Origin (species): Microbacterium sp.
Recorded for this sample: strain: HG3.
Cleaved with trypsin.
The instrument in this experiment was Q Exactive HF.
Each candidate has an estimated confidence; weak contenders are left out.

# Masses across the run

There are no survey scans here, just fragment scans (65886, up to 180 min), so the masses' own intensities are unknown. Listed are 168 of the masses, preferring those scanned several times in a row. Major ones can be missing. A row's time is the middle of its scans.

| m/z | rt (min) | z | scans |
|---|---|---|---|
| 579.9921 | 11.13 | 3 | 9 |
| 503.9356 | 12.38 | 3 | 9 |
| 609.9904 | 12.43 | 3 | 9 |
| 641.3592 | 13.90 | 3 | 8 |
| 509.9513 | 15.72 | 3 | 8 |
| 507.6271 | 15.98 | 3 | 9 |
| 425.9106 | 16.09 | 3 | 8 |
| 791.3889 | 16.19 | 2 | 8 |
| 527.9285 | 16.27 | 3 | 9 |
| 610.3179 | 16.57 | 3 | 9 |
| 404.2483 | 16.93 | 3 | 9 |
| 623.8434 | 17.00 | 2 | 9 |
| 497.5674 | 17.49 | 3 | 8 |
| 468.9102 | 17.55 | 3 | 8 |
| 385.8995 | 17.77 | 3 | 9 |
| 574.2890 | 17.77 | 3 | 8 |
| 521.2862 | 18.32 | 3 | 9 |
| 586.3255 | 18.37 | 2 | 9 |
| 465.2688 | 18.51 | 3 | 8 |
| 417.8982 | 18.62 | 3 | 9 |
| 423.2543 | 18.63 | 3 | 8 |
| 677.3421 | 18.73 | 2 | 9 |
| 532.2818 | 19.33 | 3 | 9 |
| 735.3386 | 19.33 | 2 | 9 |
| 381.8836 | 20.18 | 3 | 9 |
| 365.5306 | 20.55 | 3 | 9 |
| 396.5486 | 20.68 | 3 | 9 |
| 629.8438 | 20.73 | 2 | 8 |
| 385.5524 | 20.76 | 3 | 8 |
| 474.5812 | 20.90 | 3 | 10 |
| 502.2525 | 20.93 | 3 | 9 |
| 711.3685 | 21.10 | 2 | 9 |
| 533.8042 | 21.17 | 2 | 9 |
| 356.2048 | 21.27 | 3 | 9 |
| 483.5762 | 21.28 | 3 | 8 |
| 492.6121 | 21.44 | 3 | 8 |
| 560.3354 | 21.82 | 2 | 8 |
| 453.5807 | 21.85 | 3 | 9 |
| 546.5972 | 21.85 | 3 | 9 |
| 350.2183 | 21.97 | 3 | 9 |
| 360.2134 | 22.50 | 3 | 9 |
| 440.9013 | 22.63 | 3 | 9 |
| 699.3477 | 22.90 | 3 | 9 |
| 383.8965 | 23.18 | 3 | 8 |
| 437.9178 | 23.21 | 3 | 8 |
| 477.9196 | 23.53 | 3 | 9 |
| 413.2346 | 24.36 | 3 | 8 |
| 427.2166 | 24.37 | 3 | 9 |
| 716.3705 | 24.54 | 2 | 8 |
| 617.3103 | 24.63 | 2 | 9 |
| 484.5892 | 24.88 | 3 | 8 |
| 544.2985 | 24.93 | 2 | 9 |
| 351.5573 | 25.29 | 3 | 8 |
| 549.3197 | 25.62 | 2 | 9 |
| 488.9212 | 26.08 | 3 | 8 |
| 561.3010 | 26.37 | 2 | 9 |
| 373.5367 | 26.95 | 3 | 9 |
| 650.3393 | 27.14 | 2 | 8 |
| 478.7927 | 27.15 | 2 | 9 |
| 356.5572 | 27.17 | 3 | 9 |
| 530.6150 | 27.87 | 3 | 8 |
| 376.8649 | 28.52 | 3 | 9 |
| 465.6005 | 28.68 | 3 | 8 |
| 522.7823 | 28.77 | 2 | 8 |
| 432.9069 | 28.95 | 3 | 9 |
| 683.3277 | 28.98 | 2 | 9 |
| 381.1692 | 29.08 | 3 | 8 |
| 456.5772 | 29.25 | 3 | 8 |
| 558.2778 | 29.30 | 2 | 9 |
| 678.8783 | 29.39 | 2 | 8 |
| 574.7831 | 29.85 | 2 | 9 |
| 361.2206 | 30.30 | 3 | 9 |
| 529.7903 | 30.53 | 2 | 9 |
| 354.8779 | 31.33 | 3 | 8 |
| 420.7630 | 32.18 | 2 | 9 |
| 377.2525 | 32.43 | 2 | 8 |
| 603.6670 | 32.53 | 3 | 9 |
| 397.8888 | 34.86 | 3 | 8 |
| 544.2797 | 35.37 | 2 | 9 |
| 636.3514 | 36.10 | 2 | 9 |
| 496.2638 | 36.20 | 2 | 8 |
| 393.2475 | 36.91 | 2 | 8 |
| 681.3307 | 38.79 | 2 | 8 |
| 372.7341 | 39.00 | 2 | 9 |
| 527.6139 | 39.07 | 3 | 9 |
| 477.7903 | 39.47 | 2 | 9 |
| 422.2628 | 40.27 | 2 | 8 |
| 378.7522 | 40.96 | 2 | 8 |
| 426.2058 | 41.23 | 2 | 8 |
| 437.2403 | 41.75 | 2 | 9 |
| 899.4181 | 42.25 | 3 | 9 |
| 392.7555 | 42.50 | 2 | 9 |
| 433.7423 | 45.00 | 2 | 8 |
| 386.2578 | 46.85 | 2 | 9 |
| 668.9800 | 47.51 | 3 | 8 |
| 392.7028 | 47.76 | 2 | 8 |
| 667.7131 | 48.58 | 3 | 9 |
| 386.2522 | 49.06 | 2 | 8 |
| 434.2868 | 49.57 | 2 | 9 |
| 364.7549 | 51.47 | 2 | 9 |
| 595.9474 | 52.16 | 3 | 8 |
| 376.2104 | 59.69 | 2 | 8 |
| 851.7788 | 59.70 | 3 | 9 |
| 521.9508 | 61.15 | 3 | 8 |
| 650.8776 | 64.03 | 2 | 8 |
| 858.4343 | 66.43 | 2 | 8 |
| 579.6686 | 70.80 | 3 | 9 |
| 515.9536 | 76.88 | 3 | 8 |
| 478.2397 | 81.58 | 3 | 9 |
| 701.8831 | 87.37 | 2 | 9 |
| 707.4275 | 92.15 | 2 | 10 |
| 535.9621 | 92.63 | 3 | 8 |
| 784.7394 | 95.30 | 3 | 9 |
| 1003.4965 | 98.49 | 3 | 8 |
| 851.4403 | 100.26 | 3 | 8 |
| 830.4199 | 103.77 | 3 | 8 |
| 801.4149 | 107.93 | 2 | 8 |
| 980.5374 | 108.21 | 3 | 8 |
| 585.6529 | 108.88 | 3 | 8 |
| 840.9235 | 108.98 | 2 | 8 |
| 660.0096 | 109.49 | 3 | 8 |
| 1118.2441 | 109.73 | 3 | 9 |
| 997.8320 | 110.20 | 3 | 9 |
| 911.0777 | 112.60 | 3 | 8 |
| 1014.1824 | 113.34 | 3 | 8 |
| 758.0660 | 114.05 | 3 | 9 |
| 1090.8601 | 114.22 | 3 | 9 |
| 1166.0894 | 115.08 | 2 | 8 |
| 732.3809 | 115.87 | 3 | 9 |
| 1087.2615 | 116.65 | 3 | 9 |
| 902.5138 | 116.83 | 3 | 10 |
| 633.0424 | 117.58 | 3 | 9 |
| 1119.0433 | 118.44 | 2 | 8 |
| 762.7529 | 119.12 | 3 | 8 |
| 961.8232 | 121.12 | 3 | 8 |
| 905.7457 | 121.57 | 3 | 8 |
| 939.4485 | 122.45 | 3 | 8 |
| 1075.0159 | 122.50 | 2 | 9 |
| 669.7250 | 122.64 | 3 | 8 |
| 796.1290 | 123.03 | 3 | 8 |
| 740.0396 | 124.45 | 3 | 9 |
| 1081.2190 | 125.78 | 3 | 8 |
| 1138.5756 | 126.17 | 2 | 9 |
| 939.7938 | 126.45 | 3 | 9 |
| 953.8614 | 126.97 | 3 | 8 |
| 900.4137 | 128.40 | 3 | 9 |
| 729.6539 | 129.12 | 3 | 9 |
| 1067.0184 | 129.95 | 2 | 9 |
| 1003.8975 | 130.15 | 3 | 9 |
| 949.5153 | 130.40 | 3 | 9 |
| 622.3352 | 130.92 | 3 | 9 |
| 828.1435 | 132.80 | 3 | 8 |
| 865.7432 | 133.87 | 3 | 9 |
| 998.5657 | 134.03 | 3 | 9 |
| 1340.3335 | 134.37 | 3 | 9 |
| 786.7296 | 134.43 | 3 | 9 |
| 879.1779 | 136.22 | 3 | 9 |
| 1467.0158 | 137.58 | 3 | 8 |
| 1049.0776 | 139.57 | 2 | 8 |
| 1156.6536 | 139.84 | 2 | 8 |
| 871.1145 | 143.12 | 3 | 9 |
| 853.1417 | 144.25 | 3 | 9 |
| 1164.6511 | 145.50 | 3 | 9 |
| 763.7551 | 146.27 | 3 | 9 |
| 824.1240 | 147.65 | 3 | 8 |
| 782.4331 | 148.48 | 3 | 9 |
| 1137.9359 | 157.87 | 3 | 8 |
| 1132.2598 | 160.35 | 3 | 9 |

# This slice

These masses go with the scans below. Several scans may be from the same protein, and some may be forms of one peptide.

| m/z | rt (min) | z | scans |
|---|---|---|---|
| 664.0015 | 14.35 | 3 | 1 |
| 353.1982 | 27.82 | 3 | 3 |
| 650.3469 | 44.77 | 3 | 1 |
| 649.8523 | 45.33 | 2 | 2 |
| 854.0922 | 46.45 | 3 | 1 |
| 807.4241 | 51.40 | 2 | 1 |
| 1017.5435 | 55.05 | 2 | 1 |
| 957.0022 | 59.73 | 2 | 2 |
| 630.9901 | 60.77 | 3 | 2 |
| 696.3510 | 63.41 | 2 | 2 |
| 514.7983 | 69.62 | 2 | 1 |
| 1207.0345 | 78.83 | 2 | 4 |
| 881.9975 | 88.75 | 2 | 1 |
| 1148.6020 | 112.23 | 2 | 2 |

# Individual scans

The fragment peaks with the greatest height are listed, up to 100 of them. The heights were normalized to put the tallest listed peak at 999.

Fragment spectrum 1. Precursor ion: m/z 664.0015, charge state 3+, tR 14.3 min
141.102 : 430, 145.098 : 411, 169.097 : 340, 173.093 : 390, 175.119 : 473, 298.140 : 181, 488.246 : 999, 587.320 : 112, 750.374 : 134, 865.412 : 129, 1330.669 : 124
Fragment assignments: 175.119 y1 | 488.246 y4 | 587.320 y5 | 750.374 y6 | 865.412 y7 | 173.093 b2 | 145.098 a2 | 141.102 PA-CO internal | 169.097 PA internal | 298.140 PAE internal
Proposed sequence: ATPAEVKQDGKDYVPTDR
Match probability: 0.90

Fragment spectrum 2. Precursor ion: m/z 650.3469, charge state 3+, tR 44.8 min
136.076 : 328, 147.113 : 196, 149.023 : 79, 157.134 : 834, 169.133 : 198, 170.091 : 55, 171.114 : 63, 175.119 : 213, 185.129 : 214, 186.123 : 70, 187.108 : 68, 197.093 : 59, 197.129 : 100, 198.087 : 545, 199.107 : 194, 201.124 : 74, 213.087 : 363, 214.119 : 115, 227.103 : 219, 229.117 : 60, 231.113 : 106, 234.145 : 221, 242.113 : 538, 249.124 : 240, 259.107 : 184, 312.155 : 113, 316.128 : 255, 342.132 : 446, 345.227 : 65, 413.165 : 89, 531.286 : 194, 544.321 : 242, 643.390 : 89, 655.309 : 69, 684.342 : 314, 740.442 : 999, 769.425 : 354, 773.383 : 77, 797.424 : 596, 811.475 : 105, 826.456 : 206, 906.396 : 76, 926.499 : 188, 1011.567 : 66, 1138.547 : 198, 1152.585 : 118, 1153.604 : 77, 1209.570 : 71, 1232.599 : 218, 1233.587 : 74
Fragment assignments: 175.119 y1 | 345.227 y3 | 544.321 y5 | 643.390 y6 | 740.442 y7 | 811.475 y8 | 926.499 y9 | 1152.585 y11 | 684.342 b7 | 797.424 b8 | 1138.547 b11 | 1209.570 b12 | 769.425 a8 | 413.165 PEDA internal
Proposed sequence: GGIRDGQLPEDAPVAQIGR
Match probability: 0.99

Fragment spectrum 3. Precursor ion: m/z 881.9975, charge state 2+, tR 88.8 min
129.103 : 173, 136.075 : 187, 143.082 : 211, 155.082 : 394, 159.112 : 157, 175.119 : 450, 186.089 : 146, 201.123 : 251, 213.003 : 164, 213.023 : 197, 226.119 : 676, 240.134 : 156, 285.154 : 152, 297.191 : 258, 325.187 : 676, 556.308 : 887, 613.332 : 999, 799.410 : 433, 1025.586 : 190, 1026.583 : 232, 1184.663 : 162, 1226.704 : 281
Fragment assignments: 556.308 y6 | 613.332 y7 | 799.410 y8 | 1025.586 y10 | 143.082 b2 | 129.103 y1-H2O | 226.119 APG internal | 240.134 AAP internal | 325.187 PGAV internal | 1026.583 y10 M+1
Proposed sequence: AAAPGAVSIILWGPPGTGK
Match probability: 0.90

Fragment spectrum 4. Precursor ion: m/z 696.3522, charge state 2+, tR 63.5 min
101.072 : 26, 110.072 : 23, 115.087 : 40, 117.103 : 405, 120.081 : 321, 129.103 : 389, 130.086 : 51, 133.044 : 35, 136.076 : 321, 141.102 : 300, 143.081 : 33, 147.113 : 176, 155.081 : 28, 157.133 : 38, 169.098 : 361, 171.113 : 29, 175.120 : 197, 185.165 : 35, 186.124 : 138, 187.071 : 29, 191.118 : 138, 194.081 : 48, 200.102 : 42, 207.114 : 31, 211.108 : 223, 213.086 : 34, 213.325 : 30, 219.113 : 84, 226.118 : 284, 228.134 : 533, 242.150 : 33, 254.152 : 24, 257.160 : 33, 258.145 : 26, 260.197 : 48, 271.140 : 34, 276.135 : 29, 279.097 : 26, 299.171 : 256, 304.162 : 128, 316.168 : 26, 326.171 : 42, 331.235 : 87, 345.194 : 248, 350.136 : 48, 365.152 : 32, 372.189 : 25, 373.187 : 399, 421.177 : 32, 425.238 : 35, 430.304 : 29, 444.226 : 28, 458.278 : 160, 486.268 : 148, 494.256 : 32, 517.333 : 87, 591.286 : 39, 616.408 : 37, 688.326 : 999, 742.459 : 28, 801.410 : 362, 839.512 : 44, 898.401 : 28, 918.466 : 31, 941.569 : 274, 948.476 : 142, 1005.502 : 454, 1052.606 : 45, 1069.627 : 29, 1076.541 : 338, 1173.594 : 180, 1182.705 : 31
Fragment assignments: 175.120 y1 | 304.162 y2 | 688.326 y6 | 801.410 y7 | 948.476 y8 | 1005.502 y9 | 1076.541 y10 | 1173.594 y11 | 219.113 b2 | 316.168 b3 | 444.226 b5 | 591.286 b6 | 494.256 y9-H2O^2 | 191.118 a2 | 226.118 PAG internal | 276.135 AGF internal | 373.187 PAGF internal | 120.081 Imm-F
Proposed sequence: FAPAGFLPSAEER
Match probability: 0.99

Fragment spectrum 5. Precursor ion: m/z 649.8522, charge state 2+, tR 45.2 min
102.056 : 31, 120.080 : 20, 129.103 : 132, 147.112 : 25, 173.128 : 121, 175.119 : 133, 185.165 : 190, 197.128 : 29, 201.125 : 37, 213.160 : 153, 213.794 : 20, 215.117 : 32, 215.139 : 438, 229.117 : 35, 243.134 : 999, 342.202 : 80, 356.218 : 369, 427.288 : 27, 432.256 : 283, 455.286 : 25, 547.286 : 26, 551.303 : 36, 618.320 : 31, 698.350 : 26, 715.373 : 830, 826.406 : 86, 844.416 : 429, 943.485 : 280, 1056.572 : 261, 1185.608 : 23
Fragment assignments: 175.119 y1 | 432.256 y4 | 547.286 y5 | 618.320 y6 | 715.373 y7 | 844.416 y8 | 943.485 y9 | 1056.572 y10 | 1185.608 y11 | 243.134 b2 | 356.218 b3 | 455.286 b4 | 698.350 y7-NH3 | 826.406 y8-H2O | 215.139 a2 | 173.128 TV-CO internal | 185.165 LV-CO internal | 201.125 TV internal | 213.160 LV internal | 229.117 VE internal | 342.202 ELV internal | 102.056 Imm-E
Proposed sequence: IELVEPADGTVR
Match probability: 0.99

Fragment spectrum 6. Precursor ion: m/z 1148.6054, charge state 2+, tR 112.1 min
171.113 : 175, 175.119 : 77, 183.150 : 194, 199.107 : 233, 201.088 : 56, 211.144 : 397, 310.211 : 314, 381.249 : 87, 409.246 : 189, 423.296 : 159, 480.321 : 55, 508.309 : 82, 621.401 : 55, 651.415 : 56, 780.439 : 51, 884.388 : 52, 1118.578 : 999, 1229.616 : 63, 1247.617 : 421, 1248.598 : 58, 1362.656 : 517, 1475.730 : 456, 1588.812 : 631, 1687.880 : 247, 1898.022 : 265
Fragment assignments: 175.119 y1 | 1118.578 y10 | 1247.617 y11 | 1362.656 y12 | 1475.730 y13 | 1588.812 y14 | 1687.880 y15 | 1898.022 y17 | 201.088 b2 | 1229.616 y11-H2O | 171.113 GL internal | 183.150 PI-CO internal | 199.107 PT internal | 211.144 PI internal | 310.211 PIV internal | 409.246 PTPI internal | 423.296 PIVL internal | 621.401 PTPIVL internal
Proposed sequence: AEPTPIVLLDEPGGTFWQGLR
Match probability: 0.90

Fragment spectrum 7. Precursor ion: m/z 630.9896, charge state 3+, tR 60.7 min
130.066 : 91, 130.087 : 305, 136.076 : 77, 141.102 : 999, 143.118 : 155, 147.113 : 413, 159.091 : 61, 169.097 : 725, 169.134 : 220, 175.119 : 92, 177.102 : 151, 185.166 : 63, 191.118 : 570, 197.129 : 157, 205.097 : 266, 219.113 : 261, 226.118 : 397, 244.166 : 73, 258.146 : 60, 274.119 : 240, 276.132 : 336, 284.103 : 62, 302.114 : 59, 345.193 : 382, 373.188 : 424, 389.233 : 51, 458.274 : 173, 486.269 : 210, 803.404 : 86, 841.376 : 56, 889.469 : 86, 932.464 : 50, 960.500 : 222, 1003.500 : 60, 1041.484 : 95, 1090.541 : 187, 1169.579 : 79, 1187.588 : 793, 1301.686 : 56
Fragment assignments: 147.113 y1 | 389.233 y3 | 932.464 y7 | 1003.500 y8 | 1090.541 y9 | 1187.588 y10 | 219.113 b2 | 130.087 y1-NH3 | 258.146 y2-H2O | 130.066 y2-NH3^2 | 1169.579 y10-H2O | 191.118 a2 | 226.118 PAG internal | 276.132 AGF internal | 373.188 PAGF internal | 486.269 PAGFL internal
Proposed sequence: FAPAGFLPSAEERELEK
Match probability: 0.90

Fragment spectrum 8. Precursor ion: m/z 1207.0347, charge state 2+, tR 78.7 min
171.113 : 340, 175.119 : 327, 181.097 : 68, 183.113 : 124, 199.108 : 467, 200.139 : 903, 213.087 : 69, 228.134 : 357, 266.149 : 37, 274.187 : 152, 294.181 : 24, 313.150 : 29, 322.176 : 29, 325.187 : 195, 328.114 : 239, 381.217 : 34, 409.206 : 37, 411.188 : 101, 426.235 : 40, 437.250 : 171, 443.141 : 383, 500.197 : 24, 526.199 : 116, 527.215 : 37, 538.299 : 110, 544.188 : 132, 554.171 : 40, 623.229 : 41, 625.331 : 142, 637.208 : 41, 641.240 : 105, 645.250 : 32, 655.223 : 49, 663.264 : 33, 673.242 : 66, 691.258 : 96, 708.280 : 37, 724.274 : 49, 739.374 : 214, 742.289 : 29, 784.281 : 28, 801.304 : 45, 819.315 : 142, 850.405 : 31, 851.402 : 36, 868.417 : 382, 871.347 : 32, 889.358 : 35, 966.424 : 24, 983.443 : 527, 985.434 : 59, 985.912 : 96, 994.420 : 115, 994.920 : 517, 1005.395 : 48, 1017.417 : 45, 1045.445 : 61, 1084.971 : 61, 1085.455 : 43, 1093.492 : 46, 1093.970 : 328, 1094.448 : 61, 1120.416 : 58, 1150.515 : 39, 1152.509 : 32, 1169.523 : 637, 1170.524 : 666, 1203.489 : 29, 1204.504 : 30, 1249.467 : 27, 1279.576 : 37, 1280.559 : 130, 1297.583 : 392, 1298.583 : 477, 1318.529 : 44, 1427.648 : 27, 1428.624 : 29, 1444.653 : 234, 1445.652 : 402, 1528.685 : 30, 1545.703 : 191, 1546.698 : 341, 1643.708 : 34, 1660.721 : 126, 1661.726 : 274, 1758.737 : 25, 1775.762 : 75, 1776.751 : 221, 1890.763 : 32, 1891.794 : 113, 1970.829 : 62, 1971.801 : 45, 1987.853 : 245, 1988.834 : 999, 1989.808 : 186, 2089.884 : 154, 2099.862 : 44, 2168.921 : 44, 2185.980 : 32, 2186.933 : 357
Fragment assignments: 175.119 y1 | 274.187 y2 | 437.250 y3 | 538.299 y4 | 625.331 y5 | 739.374 y6 | 868.417 y7 | 983.443 y8 | 1169.523 y9 | 1297.583 y10 | 1444.653 y11 | 1545.703 y12 | 1660.721 y13 | 1775.762 y14 | 1890.763 y15 | 994.420 y16^2 | 228.134 b2 | 325.187 b3 | 426.235 b4 | 850.405 y7-H2O | 966.424 y8-NH3 | 1279.576 y10-H2O | 1280.559 y10-NH3 | 1643.708 y13-NH3 | 1758.737 y14-NH3 | 985.912 y16-NH3^2 | 2168.921 y18-NH3 | 409.206 b4-NH3 | 200.139 a2 | 171.113 PT-CO internal | 181.097 PT-H2O internal | 199.108 PT internal | 213.087 PD internal | 328.114 PDD internal | 411.188 PTPD internal | 443.141 PDDD internal | 544.188 PDDDT internal | 641.240 PTPDDD internal | 691.258 PDDDTF internal | 1170.524 y9 M+1 | 1298.583 y10 M+1 | 1445.652 y11 M+1 | 1546.698 y12 M+1
Proposed sequence: NLPTPDDDTFQWDENSTYVR
Match probability: 0.99

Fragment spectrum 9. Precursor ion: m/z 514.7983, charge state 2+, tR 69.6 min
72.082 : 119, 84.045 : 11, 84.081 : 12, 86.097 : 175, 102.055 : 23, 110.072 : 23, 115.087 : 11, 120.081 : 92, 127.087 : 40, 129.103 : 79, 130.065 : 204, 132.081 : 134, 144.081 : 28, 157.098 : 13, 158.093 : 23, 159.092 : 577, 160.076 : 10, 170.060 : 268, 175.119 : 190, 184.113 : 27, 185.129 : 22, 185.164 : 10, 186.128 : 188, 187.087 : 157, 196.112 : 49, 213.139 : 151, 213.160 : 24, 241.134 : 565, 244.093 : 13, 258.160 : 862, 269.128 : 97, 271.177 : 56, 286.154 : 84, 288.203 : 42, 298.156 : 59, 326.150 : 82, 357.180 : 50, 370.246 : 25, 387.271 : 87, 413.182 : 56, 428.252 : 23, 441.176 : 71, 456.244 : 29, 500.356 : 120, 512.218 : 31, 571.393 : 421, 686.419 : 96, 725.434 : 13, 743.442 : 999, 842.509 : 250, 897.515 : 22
Fragment assignments: 175.119 y1 | 288.203 y2 | 387.271 y3 | 500.356 y4 | 571.393 y5 | 686.419 y6 | 743.442 y7 | 842.509 y8 | 286.154 b2 | 158.093 y1-NH3 | 271.177 y2-NH3 | 370.246 y3-NH3 | 725.434 y7-H2O | 258.160 a2 | 129.103 VG-CO internal | 157.098 VG internal | 185.129 AL internal | 185.164 LV-CO internal | 213.160 LV internal | 244.093 GDA internal | 357.180 GDAL internal | 72.082 Imm-V | 86.097 Imm-L/I | 159.092 Imm-W
Proposed sequence: WVGDALVLR
Match probability: 0.99

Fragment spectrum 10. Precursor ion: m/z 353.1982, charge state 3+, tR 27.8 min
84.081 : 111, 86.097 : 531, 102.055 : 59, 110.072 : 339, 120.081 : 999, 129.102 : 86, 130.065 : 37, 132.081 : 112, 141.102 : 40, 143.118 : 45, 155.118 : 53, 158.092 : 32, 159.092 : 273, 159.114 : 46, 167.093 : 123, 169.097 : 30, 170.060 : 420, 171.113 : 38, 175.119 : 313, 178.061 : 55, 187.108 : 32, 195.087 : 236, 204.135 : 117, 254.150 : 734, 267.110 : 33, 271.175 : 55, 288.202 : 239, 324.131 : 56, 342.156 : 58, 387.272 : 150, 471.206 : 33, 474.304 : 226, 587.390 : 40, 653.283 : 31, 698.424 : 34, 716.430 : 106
Fragment assignments: 175.119 y1 | 288.202 y2 | 387.272 y3 | 474.304 y4 | 587.390 y5 | 716.430 y6 | 342.156 b3 | 158.092 y1-NH3 | 271.175 y2-NH3 | 698.424 y6-H2O | 159.114 SV-CO internal | 167.093 GH-CO internal | 169.097 SV-H2O internal | 187.108 SV internal | 195.087 GH internal | 267.110 HE internal | 324.131 GHE internal | 86.097 Imm-L/I | 102.055 Imm-E | 110.072 Imm-H | 120.081 Imm-F
Proposed sequence: FGHELSVIR
Match probability: 0.99

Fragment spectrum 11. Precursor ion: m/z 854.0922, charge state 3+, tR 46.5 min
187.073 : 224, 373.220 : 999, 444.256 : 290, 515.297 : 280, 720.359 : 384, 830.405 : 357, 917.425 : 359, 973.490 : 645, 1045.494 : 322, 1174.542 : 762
Fragment assignments: 373.220 y3 | 444.256 y4 | 515.297 y5 | 830.405 y8 | 917.425 y9 | 1045.494 y10 | 1174.542 y11 | 720.359 b6 | 973.490 b9 | 187.073 EG internal
Proposed sequence: VQHHFAPGVIEGIEQSGEEAAPTR selected as M+1
Match probability: 0.90

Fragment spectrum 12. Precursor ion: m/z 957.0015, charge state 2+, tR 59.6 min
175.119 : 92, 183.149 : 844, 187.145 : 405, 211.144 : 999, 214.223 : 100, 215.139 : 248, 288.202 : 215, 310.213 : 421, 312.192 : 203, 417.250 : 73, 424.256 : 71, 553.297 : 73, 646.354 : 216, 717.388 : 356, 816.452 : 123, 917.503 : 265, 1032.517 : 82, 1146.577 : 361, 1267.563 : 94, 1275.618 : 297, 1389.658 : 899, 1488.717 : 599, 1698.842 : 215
Fragment assignments: 175.119 y1 | 288.202 y2 | 417.250 y3 | 646.354 y5 | 717.388 y6 | 816.452 y7 | 917.503 y8 | 1032.517 y9 | 1146.577 y10 | 1275.618 y11 | 1389.658 y12 | 1488.717 y13 | 1698.842 y15 | 215.139 b2 | 312.192 b3 | 187.145 a2 | 183.149 LP-CO internal | 211.144 LP internal | 310.213 PIV internal | 424.256 PIVN internal | 553.297 PIVNE internal
Proposed sequence: TLPIVNENDTVATQEIR
Match probability: 0.99

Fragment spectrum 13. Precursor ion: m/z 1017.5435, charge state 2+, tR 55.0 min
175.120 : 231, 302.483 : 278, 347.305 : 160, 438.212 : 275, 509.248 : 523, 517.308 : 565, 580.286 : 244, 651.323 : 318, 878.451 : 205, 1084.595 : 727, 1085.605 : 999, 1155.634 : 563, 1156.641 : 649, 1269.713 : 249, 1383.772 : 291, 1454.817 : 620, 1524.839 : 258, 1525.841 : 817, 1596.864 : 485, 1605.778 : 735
Fragment assignments: 175.120 y1 | 517.308 y5 | 1085.605 y10 | 1156.641 y11 | 1269.713 y12 | 1383.772 y13 | 1454.817 y14 | 1525.841 y15 | 1596.864 y16 | 438.212 b4 | 509.248 b5 | 580.286 b6 | 651.323 b7 | 878.451 b9
Proposed sequence: ATQHAAANLAP[+15.9949]LEVNAVTAR
Match probability: 0.35
Other candidates: other 0.65

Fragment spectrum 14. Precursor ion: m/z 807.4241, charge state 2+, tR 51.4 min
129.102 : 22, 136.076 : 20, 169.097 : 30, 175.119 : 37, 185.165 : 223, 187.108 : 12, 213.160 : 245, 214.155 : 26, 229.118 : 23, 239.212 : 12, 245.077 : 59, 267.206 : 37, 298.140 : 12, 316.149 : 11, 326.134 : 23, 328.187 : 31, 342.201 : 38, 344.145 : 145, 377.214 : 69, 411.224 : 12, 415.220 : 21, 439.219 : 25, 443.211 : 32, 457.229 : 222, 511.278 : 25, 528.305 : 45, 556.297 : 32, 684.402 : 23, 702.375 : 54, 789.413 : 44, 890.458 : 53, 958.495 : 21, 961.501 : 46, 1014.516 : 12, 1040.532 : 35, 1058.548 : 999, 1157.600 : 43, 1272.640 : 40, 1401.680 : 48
Fragment assignments: 175.119 y1 | 377.214 y3 | 702.375 y6 | 789.413 y7 | 890.458 y8 | 961.501 y9 | 1058.548 y10 | 1272.640 y12 | 1401.680 y13 | 213.160 b2 | 342.201 b3 | 457.229 b4 | 556.297 b5 | 1040.532 y10-H2O | 439.219 b4-H2O | 185.165 a2 | 528.305 a5 | 169.097 PA internal | 229.118 VE internal | 245.077 ED internal | 326.134 VED-H2O internal | 344.145 VED internal | 443.211 VEDV internal
Proposed sequence: LVEDVPATSPLDTTR
Match probability: 0.99

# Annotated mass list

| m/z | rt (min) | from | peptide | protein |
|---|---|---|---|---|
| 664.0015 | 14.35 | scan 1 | ATPAEVKQDGKDYVPTDR | Putative carbon starvation protein (A0A4Y4BA33) |
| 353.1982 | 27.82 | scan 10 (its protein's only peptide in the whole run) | FGHELSVIR | Energy-coupling factor transporter transmembrane protein EcfT (A0A4Y4B4N3) (rests on one peptide) |
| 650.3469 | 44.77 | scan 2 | GGIRDGQLPEDAPVAQIGR | - |
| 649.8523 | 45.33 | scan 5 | IELVEPADGTVR | Methyltransferase (A0AAJ6AQS0) |
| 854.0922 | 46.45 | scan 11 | VQHHFAPGVIEGIEQSGEEAAPTR selected as M+1 | - |
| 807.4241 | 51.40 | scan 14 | LVEDVPATSPLDTTR | - |
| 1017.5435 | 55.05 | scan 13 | ATQHAAANLAP[+15.9949]LEVNAVTAR (only a guess) | Methyltransferase (A0AAJ6AQS0), if the peptide is right |
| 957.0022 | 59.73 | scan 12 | TLPIVNENDTVATQEIR | proB |
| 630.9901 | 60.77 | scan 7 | FAPAGFLPSAEERELEK | Putative carbon starvation protein (A0A4Y4BA33) |
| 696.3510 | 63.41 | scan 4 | FAPAGFLPSAEER | Putative carbon starvation protein (A0A4Y4BA33) |
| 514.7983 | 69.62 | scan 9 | WVGDALVLR | TIGR00730 family Rossman fold protein (A0AAJ5V9K5) |
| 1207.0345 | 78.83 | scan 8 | NLPTPDDDTFQWDENSTYVR | - |
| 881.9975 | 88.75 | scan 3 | AAAPGAVSIILWGPPGTGK | - |
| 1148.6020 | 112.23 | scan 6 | AEPTPIVLLDEPGGTFWQGLR | TIGR00730 family Rossman fold protein (A0AAJ5V9K5) |

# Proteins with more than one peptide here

- Scans 1, 4 and 7: 3 peptides of Putative carbon starvation protein (MLI01_15980, A0A4Y4BA33, Microbacterium maritypicum). These scans cover residues 159-176 and 780-796 of its 811 residues.
- Scans 6 and 9: 2 peptides of TIGR00730 family Rossman fold protein (PWF71_09855, A0AAJ5V9K5, Microbacterium maritypicum). These scans cover residues 197-217 and 263-271 of its 346 residues.